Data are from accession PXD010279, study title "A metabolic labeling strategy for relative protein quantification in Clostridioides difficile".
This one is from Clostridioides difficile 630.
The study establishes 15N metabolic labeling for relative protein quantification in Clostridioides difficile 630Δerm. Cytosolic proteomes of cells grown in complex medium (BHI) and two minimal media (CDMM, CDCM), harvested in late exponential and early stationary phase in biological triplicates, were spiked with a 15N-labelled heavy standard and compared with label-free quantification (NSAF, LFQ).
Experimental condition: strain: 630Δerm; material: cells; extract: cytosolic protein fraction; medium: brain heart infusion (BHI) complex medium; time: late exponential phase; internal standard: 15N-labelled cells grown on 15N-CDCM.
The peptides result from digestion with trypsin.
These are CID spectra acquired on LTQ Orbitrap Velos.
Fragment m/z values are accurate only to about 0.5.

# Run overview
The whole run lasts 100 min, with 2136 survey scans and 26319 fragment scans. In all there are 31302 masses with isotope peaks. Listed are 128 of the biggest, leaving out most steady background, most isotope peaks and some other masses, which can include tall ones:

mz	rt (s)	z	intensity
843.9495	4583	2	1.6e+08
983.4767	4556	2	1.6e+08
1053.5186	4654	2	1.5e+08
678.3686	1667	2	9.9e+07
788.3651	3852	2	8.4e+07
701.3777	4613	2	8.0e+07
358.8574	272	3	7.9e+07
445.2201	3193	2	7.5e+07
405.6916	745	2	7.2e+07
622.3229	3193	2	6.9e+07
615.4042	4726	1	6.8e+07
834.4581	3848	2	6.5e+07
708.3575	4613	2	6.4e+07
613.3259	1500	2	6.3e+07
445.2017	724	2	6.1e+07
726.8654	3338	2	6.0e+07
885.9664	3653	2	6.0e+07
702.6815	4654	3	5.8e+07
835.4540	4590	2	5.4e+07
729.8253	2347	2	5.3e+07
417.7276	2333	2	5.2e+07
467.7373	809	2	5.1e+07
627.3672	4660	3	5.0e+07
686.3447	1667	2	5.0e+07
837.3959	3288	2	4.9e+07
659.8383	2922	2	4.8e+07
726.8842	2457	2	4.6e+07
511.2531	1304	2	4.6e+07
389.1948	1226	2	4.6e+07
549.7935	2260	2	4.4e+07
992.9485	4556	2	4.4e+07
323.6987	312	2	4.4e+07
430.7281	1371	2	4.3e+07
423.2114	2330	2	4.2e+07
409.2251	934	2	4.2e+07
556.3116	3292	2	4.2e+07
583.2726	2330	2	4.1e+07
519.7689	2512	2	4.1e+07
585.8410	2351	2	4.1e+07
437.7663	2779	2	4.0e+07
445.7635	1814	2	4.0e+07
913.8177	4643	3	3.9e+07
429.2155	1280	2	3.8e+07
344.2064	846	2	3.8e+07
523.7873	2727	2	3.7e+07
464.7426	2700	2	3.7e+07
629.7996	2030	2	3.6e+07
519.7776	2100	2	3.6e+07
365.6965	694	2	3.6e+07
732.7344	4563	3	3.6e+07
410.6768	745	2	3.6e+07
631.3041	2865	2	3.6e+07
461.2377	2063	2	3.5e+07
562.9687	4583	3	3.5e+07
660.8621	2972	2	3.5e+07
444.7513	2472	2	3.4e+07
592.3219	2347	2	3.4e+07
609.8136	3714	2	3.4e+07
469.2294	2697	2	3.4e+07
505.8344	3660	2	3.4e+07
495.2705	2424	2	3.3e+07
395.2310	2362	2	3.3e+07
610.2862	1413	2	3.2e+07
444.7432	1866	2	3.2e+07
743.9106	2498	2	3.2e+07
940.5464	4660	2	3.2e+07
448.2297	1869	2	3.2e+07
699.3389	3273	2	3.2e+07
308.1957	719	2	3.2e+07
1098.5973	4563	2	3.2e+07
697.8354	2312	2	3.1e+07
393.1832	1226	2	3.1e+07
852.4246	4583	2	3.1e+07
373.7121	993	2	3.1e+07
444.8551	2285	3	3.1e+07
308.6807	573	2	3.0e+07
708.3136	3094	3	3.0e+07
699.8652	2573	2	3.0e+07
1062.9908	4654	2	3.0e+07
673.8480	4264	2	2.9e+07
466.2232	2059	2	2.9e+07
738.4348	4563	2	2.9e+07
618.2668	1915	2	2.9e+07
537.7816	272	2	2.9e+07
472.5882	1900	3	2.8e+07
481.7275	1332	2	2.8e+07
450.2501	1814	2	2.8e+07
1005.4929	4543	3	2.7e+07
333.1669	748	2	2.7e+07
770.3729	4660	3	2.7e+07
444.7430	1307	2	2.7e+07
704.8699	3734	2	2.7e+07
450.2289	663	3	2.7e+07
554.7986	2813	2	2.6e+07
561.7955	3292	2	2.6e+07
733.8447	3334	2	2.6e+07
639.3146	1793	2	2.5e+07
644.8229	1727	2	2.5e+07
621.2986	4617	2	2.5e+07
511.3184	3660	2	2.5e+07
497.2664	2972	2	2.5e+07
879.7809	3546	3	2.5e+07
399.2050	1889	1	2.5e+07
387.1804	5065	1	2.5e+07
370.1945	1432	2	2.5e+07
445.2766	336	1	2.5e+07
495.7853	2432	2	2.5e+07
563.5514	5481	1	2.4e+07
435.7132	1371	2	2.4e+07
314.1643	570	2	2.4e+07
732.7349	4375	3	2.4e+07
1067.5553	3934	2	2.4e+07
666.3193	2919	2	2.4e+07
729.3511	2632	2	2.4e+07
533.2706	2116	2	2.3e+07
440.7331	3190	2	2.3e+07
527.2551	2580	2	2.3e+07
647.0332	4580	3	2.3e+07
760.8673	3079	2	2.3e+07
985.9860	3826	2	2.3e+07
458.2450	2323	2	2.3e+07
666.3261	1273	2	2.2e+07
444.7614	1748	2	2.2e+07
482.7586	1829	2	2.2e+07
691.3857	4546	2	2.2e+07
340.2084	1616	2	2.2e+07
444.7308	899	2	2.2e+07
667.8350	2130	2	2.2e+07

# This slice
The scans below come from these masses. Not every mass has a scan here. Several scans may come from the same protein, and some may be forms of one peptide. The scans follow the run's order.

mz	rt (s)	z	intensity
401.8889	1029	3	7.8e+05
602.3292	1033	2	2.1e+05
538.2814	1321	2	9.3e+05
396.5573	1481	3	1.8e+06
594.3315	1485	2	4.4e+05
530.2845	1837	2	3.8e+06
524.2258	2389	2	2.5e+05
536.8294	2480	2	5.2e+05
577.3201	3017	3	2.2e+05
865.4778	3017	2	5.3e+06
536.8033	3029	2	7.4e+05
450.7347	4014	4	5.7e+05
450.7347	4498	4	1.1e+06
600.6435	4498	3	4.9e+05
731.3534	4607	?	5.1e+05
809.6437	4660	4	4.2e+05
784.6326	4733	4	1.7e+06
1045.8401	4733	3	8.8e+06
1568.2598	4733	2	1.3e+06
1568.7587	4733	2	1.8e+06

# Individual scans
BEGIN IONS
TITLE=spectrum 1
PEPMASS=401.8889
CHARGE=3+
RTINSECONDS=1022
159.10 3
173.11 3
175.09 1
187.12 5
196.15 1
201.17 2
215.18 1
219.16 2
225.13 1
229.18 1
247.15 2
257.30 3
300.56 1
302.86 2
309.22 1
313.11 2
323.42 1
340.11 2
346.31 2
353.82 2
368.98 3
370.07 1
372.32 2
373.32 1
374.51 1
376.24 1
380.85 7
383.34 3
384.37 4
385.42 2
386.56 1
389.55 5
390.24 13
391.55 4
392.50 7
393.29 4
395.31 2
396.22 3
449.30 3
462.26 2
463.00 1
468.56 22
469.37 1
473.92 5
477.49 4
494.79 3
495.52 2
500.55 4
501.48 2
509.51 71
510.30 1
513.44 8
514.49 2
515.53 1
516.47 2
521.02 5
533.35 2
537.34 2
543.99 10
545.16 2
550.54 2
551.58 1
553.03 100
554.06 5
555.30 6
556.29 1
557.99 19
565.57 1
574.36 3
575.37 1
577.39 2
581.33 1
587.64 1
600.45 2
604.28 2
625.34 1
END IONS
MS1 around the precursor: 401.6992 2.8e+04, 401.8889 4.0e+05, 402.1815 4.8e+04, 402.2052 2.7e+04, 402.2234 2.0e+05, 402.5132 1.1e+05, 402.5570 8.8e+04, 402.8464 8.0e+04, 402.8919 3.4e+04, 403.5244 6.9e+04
ID: VSAM(ox)QASPIRK (fairly high)
Fragment matches: 513.44 y4, 600.45 y5, 473.92 y8(2+), 509.51 y9(2+), 553.03 y10(2+), 187.12 b2, 543.99 y10-H2O(2+), 159.10 a2, 514.49 y4 M+1

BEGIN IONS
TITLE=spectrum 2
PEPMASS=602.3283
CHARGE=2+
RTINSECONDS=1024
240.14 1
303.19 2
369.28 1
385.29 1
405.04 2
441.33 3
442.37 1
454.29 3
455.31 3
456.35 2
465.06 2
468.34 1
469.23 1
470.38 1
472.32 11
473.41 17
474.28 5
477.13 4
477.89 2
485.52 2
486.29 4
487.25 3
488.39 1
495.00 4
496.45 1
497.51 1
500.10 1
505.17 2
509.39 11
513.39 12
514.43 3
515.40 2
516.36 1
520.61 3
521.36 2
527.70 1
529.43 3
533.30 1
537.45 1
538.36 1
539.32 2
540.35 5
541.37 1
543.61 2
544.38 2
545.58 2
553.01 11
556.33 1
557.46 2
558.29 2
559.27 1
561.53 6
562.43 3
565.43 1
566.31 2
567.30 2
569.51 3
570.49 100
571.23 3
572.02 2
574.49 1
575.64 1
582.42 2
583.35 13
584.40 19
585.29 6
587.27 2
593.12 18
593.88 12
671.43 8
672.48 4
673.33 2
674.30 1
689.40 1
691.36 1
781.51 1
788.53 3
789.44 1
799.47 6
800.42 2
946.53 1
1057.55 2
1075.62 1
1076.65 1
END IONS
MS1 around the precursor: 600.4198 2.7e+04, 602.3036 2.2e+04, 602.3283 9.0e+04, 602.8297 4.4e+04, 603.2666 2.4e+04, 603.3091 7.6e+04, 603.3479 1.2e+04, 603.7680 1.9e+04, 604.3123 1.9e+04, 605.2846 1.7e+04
The same neutral mass as scan 1, at another charge and at about the same time. The peaks in common include scan 1's y4, y9(2+) and y10(2+).
ID: VSAM(ox)QASPIRK (high)
Fragment matches: 513.39 y4, 671.43 y6, 799.47 y7, 509.39 y9(2+), 553.01 y10(2+), 788.53 b8, 1057.55 b10, 583.35 y5-NH3, 587.27 b6-NH3, 593.12 prec-H2O(2+), 514.43 y4 M+1, 672.48 y6 M+1, 789.44 b8 M+1, 800.42 y7 M+1

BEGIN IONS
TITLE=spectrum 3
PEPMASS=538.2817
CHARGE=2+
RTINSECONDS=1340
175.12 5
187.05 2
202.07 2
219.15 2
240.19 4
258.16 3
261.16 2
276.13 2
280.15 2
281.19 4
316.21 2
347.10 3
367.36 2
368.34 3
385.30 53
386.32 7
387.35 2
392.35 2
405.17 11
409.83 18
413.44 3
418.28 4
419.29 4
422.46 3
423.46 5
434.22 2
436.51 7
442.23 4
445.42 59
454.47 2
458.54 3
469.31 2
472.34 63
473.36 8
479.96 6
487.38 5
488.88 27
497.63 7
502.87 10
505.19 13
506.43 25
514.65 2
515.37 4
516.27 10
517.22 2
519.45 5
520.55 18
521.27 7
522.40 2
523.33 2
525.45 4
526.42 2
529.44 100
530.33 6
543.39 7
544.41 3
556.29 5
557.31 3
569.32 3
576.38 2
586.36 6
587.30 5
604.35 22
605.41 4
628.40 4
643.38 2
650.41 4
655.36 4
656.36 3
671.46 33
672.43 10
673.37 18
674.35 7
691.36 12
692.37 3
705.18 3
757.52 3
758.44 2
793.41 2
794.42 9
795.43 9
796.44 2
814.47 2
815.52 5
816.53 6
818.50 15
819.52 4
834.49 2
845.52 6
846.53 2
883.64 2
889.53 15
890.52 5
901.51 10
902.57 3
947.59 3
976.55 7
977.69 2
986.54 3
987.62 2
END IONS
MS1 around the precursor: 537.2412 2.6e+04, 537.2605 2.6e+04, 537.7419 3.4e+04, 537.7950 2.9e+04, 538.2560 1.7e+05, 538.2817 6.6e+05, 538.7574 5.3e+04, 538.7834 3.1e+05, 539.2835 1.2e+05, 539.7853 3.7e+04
Against scan 2, this peptide measures about 128.09 Da lighter. Shifted by that mass, divided by the ion's charge: that scan's y4 to 385.30 (y3 here), y6 to 543.39 (y5 here), y7 to 671.46 (y6 here), y9(2+) to 445.42 (y8(2+) here), y10(2+) to 488.88 (y9(2+) here).
ID: VSAM(ox)QASPIR (high)
Fragment matches: 175.12 y1, 385.30 y3, 472.34 y4, 543.39 y5, 671.46 y6, 818.50 y7, 409.83 y7(2+), 889.53 y8, 445.42 y8(2+), 976.55 y9, 488.88 y9(2+), 258.16 b3, 405.17 b4, 604.35 b6, 691.36 b7, 901.51 b9, 525.45 y5-H2O, 240.19 b3-H2O, 515.37 b5-H2O, 516.27 b5-NH3, 586.36 b6-H2O, 673.37 b7-H2O, 529.44 prec-H2O(2+), 386.32 y3 M+1, 473.36 y4 M+1, 517.22 b5-NH3 M+1, 544.41 y5 M+1, 605.41 b6 M+1, 672.43 y6 M+1, 692.37 b7 M+1, 819.52 y7 M+1, 890.52 y8 M+1, 902.57 b9 M+1, 977.69 y9 M+1

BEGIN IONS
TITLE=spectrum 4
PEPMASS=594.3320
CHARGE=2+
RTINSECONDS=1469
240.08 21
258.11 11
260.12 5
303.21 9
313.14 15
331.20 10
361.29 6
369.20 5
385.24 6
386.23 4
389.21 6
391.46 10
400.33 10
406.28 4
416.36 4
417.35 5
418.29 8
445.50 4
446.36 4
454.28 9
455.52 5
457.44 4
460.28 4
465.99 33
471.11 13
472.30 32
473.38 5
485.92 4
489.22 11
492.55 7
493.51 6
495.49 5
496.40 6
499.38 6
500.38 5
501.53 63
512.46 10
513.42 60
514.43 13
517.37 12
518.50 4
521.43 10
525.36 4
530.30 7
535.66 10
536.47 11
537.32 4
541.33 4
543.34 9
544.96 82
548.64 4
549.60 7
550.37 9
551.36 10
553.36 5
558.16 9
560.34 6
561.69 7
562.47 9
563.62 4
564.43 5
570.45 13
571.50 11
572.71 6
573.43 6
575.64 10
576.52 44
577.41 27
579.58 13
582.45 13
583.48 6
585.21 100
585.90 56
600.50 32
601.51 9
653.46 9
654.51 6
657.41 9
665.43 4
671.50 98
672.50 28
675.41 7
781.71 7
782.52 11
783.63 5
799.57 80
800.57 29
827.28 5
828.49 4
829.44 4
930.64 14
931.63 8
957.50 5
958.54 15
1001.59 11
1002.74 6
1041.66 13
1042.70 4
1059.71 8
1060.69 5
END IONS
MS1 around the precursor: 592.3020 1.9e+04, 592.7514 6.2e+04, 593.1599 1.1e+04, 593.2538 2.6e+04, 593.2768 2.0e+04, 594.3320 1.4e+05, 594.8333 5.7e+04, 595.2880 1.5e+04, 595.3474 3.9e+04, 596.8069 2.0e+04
Compared with scan 2, this peptide measures about 15.99 Da lighter. Shared peaks include that scan's y4, y6 and y7. Shifted by that mass, divided by the ion's charge: that scan's b10 to 1041.66, y9(2+) to 501.53, y10(2+) to 544.96.
ID: VSAMQASPIRK (high)
Fragment matches: 303.21 y2, 416.36 y3, 513.42 y4, 600.50 y5, 671.50 y6, 799.57 y7, 400.33 y7(2+), 930.64 y8, 465.99 y8(2+), 1001.59 y9, 501.53 y9(2+), 544.96 y10(2+), 258.11 b3, 389.21 b4, 517.37 b5, 675.41 b7, 1041.66 b10, 495.49 y4-H2O, 496.40 y4-NH3, 582.45 y5-H2O, 653.46 y6-H2O, 782.52 y7-NH3, 499.38 b5-H2O, 570.45 b6-H2O, 657.41 b7-H2O, 361.29 a4, 560.34 a6, 585.21 prec-H2O(2+), 514.43 y4 M+1, 518.50 b5 M+1, 601.51 y5 M+1, 672.50 y6 M+1, 783.63 y7-NH3 M+1, 800.57 y7 M+1, 931.63 y8 M+1, 1002.74 y9 M+1, 1042.70 b10 M+1

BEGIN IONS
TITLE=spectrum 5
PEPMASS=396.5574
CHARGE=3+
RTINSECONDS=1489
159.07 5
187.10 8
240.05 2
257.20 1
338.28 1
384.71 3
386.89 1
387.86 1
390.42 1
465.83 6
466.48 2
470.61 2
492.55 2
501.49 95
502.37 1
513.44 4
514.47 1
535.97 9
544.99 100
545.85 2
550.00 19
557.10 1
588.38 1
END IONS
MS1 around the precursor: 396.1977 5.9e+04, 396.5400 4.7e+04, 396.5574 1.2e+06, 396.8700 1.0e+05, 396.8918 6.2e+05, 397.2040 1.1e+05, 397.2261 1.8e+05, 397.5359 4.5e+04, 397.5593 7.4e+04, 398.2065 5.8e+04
Same neutral mass as scan 4, at another charge and at about the same time. The peaks in common include that scan's y4, y8(2+), y9(2+) and y10(2+).
ID: VSAMQASPIRK (high)
Fragment matches: 513.44 y4, 465.83 y8(2+), 501.49 y9(2+), 544.99 y10(2+), 187.10 b2, 492.55 y9-H2O(2+), 535.97 y10-H2O(2+), 159.07 a2, 514.47 y4 M+1

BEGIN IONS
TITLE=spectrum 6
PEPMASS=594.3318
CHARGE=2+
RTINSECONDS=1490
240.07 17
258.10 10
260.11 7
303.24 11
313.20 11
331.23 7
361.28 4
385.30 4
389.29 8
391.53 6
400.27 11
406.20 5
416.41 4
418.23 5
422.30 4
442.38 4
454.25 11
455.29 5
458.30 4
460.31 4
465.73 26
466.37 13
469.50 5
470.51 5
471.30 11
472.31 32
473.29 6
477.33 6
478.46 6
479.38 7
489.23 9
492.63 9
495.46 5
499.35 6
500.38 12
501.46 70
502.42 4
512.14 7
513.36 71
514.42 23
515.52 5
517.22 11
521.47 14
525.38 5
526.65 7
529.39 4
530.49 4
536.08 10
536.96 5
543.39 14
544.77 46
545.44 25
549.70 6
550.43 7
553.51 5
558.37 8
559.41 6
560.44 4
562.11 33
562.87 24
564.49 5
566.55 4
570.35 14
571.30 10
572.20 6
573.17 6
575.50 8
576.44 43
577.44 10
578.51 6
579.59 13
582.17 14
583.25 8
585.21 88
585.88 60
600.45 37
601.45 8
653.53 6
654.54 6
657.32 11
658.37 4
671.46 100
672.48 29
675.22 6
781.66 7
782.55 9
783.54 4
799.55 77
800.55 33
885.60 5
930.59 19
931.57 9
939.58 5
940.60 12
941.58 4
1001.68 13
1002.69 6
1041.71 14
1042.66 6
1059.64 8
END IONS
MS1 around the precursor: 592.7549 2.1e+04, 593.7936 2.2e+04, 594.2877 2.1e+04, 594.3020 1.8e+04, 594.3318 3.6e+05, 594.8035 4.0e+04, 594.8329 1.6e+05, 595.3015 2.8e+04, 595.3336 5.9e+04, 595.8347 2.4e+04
Same precursor as scan 4 and at about the same time. Shared peaks include scan 4's y6, y7, y7(2+), y8, y8(2+), y9, y9(2+) and y10(2+).
ID: VSAMQASPIRK (high)
Fragment matches: 303.24 y2, 416.41 y3, 513.36 y4, 600.45 y5, 671.46 y6, 799.55 y7, 400.27 y7(2+), 930.59 y8, 465.73 y8(2+), 1001.68 y9, 501.46 y9(2+), 544.77 y10(2+), 258.10 b3, 389.29 b4, 517.22 b5, 885.60 b9, 1041.71 b10, 521.47 b10(2+), 495.46 y4-H2O, 653.53 y6-H2O, 782.55 y7-NH3, 499.35 b5-H2O, 570.35 b6-H2O, 657.32 b7-H2O, 361.28 a4, 585.21 prec-H2O(2+), 514.42 y4 M+1, 601.45 y5 M+1, 672.48 y6 M+1, 783.54 y7-NH3 M+1, 800.55 y7 M+1, 931.57 y8 M+1, 1002.69 y9 M+1, 1042.66 b10 M+1

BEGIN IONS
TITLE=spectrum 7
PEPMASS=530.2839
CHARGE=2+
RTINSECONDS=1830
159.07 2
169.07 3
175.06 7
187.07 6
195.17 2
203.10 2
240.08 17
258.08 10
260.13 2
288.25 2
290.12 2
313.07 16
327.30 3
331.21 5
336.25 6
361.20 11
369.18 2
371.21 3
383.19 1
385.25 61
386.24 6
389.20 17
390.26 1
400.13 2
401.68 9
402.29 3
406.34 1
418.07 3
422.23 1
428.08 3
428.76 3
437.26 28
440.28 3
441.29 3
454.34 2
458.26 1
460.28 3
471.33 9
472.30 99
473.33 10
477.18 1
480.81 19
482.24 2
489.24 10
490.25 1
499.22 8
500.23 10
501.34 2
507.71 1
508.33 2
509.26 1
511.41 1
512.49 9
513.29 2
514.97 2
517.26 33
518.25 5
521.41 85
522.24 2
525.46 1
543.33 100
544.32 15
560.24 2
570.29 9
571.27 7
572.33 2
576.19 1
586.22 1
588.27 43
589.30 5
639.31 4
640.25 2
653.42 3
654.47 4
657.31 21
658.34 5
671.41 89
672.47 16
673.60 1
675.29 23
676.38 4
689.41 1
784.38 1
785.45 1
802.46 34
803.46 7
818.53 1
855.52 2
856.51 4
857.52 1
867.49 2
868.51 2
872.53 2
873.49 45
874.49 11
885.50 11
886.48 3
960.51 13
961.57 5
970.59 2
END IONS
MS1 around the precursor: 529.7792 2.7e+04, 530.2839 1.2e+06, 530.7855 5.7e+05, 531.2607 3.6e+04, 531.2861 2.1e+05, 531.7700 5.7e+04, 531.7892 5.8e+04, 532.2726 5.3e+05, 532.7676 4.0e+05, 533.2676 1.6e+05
Against scan 3, the neutral mass is about 16.00 Da lighter. Shared peaks include that scan's b3, y1, y3, y4, y5 and y6. Moved by the same mass: scan 3's b4 to 389.20, b6 to 588.27, b7 to 675.29, b9 to 885.50, y7 to 802.46.
ID: VSAMQASPIR (high)
Fragment matches: 175.06 y1, 385.25 y3, 472.30 y4, 543.33 y5, 671.41 y6, 336.25 y6(2+), 802.46 y7, 401.68 y7(2+), 873.49 y8, 437.26 y8(2+), 960.51 y9, 480.81 y9(2+), 187.07 b2, 258.08 b3, 389.20 b4, 517.26 b5, 588.27 b6, 675.29 b7, 885.50 b9, 653.42 y6-H2O, 654.47 y6-NH3, 856.51 y8-NH3, 169.07 b2-H2O, 240.08 b3-H2O, 371.21 b4-H2O, 499.22 b5-H2O, 500.23 b5-NH3, 570.29 b6-H2O, 657.31 b7-H2O, 361.20 a4, 489.24 a5, 521.41 prec-H2O(2+), 386.24 y3 M+1, 390.26 b4 M+1, 473.33 y4 M+1, 501.34 b5-NH3 M+1, 518.25 b5 M+1, 544.32 y5 M+1, 589.30 b6 M+1, 672.47 y6 M+1, 676.38 b7 M+1, 803.46 y7 M+1, 857.52 y8-NH3 M+1, 874.49 y8 M+1, 886.48 b9 M+1, 961.57 y9 M+1

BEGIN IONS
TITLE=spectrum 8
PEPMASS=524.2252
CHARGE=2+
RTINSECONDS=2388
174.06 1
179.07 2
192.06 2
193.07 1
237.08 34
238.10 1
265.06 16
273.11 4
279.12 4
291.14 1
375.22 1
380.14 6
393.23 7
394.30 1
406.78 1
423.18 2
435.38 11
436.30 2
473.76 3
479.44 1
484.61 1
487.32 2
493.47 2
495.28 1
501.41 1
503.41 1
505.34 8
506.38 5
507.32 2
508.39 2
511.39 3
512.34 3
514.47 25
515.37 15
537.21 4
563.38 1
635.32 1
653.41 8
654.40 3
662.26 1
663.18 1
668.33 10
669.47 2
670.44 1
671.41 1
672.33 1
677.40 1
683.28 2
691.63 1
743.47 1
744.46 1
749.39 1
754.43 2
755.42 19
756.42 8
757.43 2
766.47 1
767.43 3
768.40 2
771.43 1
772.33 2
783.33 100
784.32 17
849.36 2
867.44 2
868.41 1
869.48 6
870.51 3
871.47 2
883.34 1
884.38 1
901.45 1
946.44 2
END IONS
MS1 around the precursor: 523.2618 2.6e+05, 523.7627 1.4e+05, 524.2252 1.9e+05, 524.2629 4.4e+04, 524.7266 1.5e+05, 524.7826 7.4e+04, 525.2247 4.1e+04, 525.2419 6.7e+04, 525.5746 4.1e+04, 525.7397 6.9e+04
ID: TYDMNFEK (high)
Fragment matches: 423.18 y3, 537.21 y4, 668.33 y5, 783.33 y6, 946.44 y7, 473.76 y7(2+), 265.06 b2, 380.14 b3, 237.08 a2, 669.47 y5 M+1, 784.32 y6 M+1

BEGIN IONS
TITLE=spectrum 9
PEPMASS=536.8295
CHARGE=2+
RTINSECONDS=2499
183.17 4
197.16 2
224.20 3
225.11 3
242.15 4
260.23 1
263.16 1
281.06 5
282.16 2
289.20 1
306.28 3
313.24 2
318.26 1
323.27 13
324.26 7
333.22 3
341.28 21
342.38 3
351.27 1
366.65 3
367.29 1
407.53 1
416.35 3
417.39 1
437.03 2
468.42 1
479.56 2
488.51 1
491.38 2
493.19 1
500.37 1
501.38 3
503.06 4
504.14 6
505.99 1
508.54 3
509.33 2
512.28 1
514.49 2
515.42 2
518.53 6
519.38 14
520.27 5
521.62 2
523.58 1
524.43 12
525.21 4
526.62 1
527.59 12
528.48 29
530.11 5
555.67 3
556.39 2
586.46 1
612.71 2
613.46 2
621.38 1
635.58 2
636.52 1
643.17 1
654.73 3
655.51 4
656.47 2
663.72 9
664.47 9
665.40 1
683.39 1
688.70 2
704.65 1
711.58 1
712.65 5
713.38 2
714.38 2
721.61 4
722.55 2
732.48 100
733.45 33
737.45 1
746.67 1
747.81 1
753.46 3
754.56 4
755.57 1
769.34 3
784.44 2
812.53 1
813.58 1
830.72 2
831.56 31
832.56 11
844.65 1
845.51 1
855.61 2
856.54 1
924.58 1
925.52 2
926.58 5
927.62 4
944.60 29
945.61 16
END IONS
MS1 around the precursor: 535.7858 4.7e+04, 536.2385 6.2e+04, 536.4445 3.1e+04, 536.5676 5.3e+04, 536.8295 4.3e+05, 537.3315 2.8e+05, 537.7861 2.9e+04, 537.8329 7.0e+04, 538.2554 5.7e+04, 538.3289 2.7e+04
ID: KLVPFAQAAK (high)
Fragment matches: 732.48 y7, 831.56 y8, 416.35 y8(2+), 944.60 y9, 242.15 b2, 341.28 b3, 855.61 b8, 926.58 b9, 224.20 b2-H2O, 225.11 b2-NH3, 323.27 b3-H2O, 313.24 a3, 527.59 prec-H2O(2+), 733.45 y7 M+1, 832.56 y8 M+1, 856.54 b8 M+1, 945.61 y9 M+1

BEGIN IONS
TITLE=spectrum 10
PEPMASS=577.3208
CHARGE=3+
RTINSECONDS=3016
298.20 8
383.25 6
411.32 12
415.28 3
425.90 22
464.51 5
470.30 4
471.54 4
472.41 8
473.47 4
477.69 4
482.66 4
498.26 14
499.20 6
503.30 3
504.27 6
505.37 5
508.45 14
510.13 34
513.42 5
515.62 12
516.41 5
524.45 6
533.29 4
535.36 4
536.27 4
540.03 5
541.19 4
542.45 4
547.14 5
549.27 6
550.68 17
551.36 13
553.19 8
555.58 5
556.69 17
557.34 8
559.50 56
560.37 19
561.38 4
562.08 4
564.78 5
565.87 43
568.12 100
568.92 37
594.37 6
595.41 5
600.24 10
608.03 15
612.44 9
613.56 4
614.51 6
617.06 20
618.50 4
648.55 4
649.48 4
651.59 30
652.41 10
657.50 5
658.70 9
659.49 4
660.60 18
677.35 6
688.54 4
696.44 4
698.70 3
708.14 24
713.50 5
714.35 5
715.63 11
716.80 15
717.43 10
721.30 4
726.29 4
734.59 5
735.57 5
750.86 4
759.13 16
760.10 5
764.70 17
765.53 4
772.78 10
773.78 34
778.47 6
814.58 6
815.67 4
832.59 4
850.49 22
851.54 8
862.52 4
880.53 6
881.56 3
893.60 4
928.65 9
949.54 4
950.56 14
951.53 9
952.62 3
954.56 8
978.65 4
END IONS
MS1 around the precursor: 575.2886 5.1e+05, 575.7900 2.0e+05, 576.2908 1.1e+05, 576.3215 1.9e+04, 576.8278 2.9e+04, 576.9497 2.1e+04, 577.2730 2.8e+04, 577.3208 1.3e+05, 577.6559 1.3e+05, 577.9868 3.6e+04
ID: AIILSNPGNPTGAIYTK (high)
Fragment matches: 524.45 y4, 850.49 y8, 425.90 y8(2+), 617.06 y12(2+), 716.80 y14(2+), 773.78 y15(2+), 298.20 b3, 498.26 b5, 612.44 b6, 880.53 b9, 568.12 b12(2+), 411.32 y3 or b4, 559.50 b12-H2O(2+) or y11(2+), 651.59 b14-H2O(2+) or y13-H2O(2+), 660.60 y13(2+) or b14(2+), 613.56 b6 M+1, 851.54 y8 M+1, 881.56 b9 M+1

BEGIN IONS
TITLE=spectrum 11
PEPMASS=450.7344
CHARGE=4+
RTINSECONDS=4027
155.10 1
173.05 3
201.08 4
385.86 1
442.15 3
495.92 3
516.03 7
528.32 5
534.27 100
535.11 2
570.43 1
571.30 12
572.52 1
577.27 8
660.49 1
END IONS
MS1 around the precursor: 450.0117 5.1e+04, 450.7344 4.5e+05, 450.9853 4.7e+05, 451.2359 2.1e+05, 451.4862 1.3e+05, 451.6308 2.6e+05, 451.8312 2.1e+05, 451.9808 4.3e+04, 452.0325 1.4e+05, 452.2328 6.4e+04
ID: AEN(deam)GFHLPSKEEILSK (medium)
Fragment matches: 516.03 y9(2+), 495.92 y13(3+), 534.27 y14(3+), 577.27 y15(3+), 201.08 b2, 173.05 a2, 571.30 y5-H2O or y15-H2O(3+)

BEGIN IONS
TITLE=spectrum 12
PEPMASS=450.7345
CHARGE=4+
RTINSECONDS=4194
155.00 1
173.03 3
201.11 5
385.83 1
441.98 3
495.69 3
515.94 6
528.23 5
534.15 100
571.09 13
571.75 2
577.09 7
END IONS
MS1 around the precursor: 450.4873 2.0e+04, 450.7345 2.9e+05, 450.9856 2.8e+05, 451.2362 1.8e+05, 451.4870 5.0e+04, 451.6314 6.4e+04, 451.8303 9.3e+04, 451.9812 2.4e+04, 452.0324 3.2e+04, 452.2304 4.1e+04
ID: AEN(deam)GFHLPSKEEILSK (medium)
Fragment matches: 515.94 y9(2+), 495.69 y13(3+), 534.15 y14(3+), 577.09 y15(3+), 201.11 b2, 571.09 y15-H2O(3+), 173.03 a2

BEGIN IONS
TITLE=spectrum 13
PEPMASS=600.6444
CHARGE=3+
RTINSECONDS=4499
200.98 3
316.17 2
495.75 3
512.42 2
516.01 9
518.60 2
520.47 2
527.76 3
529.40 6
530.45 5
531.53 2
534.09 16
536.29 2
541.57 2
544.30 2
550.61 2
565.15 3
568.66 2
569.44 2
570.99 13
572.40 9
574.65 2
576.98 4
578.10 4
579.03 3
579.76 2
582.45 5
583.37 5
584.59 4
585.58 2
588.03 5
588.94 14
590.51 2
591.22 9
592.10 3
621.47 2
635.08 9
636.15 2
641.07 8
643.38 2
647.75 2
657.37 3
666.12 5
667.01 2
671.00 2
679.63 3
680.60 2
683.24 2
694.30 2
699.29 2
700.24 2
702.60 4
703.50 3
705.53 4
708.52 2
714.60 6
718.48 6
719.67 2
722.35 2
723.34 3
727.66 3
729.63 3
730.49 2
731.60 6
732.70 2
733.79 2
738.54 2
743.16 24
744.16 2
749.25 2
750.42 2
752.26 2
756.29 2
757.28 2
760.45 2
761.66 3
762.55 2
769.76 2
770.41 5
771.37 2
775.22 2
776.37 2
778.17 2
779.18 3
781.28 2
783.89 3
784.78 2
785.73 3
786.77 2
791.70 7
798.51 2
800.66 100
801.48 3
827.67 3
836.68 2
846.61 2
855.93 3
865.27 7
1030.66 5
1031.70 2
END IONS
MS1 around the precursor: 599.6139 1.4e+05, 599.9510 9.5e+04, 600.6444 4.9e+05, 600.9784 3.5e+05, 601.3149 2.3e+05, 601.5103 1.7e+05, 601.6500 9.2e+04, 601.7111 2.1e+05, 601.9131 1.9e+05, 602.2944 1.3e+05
ID: AEN(deam)GFHLPSKEEILSK (high)
Fragment matches: 718.48 y6, 1030.66 y9, 516.01 y9(2+), 641.07 y11(2+), 714.60 y12(2+), 743.16 y13(2+), 800.66 y14(2+), 534.09 y14(3+), 657.37 b6, 770.41 b7, 572.40 y10(2+) or y5-NH3, 719.67 y6 M+1, 771.37 b7 M+1, 1031.70 y9 M+1

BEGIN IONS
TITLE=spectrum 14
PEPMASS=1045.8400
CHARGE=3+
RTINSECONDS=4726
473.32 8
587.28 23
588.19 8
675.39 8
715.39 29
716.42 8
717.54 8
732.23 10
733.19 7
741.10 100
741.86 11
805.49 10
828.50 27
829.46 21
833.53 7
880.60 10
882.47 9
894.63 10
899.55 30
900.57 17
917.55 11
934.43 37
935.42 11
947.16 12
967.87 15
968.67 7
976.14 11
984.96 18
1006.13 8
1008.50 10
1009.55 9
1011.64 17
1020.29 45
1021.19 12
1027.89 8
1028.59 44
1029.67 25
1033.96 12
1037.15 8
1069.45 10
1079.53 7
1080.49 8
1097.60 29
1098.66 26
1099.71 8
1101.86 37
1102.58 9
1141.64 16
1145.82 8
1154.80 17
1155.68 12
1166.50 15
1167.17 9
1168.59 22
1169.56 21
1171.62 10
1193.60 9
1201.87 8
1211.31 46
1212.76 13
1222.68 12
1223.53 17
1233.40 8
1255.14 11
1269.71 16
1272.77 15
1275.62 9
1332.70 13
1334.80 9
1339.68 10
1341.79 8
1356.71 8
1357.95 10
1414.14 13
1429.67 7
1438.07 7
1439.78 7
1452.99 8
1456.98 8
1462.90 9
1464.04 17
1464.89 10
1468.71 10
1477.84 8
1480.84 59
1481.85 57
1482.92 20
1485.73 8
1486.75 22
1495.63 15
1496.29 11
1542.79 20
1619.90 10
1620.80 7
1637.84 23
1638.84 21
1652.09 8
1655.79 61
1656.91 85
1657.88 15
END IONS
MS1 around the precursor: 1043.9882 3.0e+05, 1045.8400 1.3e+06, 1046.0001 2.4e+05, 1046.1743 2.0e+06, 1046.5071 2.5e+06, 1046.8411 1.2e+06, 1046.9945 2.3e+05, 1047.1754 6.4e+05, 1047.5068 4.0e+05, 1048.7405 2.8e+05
ID: NFDSEVLEYATSEGIPELLEALQNYYK (high)
Fragment matches: 473.32 y3, 587.28 y4, 715.39 y5, 828.50 y6, 899.55 y7, 1028.59 y8, 1141.64 y9, 1480.84 y12, 741.10 y12(2+), 1020.29 y18(2+), 1101.86 y19(2+), 1222.68 y21(2+), 1438.07 y25(2+), 805.49 b7, 1097.60 b9, 1168.59 b10, 1269.71 b11, 1356.71 b12, 1485.73 b13, 1542.79 b14, 1655.79 b15, 1154.80 b21(2+), 1211.31 b22(2+), 882.47 y7-NH3, 675.39 b6-NH3, 1079.53 b9-H2O, 1080.49 b9-NH3, 1339.68 b12-NH3, 1637.84 b15-H2O, 1145.82 b21-H2O(2+), 934.43 b8 or y16(2+), 588.19 y4 M+1, 716.42 y5 M+1, 900.57 y7 M+1, 1029.67 y8 M+1, 1481.85 y12 M+1, 1638.84 b15-H2O M+1

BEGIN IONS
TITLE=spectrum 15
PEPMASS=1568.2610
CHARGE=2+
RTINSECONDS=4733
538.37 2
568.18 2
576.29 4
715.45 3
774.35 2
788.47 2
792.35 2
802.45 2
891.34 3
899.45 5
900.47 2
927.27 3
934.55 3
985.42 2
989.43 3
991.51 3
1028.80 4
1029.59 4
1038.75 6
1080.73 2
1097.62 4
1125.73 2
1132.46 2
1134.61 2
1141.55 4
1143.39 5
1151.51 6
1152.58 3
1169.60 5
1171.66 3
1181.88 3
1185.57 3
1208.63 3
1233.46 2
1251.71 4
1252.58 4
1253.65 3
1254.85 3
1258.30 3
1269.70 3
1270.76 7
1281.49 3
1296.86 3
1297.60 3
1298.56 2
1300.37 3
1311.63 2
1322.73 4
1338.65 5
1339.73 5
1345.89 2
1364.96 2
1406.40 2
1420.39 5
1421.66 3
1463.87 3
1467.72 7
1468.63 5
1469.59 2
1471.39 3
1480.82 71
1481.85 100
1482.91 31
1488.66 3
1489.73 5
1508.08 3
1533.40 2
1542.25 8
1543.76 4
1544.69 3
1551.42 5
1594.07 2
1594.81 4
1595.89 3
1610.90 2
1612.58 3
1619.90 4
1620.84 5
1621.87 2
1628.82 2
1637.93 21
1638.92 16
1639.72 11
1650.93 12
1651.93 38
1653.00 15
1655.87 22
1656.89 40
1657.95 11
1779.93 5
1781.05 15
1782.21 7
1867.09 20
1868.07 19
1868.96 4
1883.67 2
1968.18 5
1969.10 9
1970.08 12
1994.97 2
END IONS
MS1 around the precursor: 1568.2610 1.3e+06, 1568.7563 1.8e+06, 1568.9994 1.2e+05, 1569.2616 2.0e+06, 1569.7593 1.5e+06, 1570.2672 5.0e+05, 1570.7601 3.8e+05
Same neutral mass as scan 14, at another charge and at about the same time. Recurring here: that scan's b9, b11, b15, y5, y7, y9 and y12.
ID: NFDSEVLEYATSEGIPELLEALQNYYK (high)
Fragment matches: 715.45 y5, 899.45 y7, 1141.55 y9, 1480.82 y12, 1650.93 y14, 1779.93 y15, 1867.09 y16, 1968.18 y17, 934.55 b8, 1097.62 b9, 1269.70 b11, 1655.87 b15, 1994.97 b18, 1463.87 y12-NH3, 576.29 b5-NH3, 788.47 b7-NH3, 1151.51 b10-NH3, 1251.71 b11-H2O, 1338.65 b12-H2O, 1467.72 b13-H2O, 1637.93 b15-H2O, 900.47 y7 M+1, 1152.58 b10-NH3 M+1, 1638.92 b15-H2O M+1, 1868.07 y16 M+1

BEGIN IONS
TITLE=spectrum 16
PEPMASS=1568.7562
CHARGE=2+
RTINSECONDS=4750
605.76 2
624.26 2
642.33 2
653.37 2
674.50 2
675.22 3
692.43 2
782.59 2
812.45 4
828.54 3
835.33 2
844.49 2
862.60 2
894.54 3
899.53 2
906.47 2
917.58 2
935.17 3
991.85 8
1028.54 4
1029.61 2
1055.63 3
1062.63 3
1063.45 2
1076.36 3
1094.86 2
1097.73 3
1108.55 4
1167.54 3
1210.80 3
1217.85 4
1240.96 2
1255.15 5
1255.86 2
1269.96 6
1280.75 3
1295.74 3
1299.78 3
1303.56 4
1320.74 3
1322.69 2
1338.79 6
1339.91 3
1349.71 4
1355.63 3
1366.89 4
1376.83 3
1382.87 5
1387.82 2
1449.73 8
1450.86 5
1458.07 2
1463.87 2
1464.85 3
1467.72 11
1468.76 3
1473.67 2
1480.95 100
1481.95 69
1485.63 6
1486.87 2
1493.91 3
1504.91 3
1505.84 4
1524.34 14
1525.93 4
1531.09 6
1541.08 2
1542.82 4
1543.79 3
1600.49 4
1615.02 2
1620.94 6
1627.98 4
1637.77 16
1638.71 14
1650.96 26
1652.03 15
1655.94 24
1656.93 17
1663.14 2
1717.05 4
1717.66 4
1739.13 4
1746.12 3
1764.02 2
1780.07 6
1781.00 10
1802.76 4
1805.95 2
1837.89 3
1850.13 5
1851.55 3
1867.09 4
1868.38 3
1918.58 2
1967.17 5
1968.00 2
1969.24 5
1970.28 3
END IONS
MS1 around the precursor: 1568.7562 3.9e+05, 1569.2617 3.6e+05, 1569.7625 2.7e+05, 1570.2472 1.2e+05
ID: NFDSEVLEYATSEGIPELLEALQNYYK via the M+1 peak (fairly high)
Fragment matches: 828.54 y6, 899.53 y7, 1028.54 y8, 1480.95 y12, 1650.96 y14, 1780.07 y15, 1867.09 y16, 692.43 b6, 1097.73 b9, 1542.82 b14, 1655.94 b15, 1366.89 y11-NH3, 1463.87 y12-NH3, 1850.13 y16-NH3, 674.50 b6-H2O, 917.58 b8-NH3, 1338.79 b12-H2O, 1467.72 b13-H2O, 1525.93 b14-NH3, 1637.77 b15-H2O, 1029.61 y8 M+1, 1481.95 y12 M+1, 1543.79 b14 M+1, 1638.71 b15-H2O M+1, 1652.03 y14 M+1, 1656.93 b15 M+1

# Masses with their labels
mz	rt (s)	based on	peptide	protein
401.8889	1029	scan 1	VSAM(ox)QASPIRK	aspB
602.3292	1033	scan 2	VSAM(ox)QASPIRK	aspB
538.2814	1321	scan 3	VSAM(ox)QASPIR	aspB
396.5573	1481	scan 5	VSAMQASPIRK	aspB
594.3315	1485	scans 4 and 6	VSAMQASPIRK	aspB
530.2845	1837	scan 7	VSAMQASPIR	aspB
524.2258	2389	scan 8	TYDMNFEK	aspB
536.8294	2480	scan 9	KLVPFAQAAK	aspB
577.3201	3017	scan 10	AIILSNPGNPTGAIYTK	aspB
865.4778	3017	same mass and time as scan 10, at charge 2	AIILSNPGNPTGAIYTK	aspB
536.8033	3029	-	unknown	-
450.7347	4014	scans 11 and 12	AEN(deam)GFHLPSKEEILSK (uncertain)	aspB, if the peptide is right
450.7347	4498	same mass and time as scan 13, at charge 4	AEN(deam)GFHLPSKEEILSK	aspB
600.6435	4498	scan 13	AEN(deam)GFHLPSKEEILSK	aspB
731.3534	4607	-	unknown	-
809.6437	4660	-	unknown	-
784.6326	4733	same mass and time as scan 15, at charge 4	NFDSEVLEYATSEGIPELLEALQNYYK	aspB
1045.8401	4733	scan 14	NFDSEVLEYATSEGIPELLEALQNYYK	aspB
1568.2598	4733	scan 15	NFDSEVLEYATSEGIPELLEALQNYYK	aspB
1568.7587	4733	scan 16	NFDSEVLEYATSEGIPELLEALQNYYK via the M+1 peak	aspB

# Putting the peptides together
- Scans 1, 2, 3, 4, 5, 6, 7, 8, 9, 10, 13, 14, 15 and 16: 7 peptides of Aminotransferase (aspB, Q18BK6). These scans cover residues 7-26, 54-88, 143-158 and 165-181 of its 398 residues. Scans 11 and 12 may belong here too.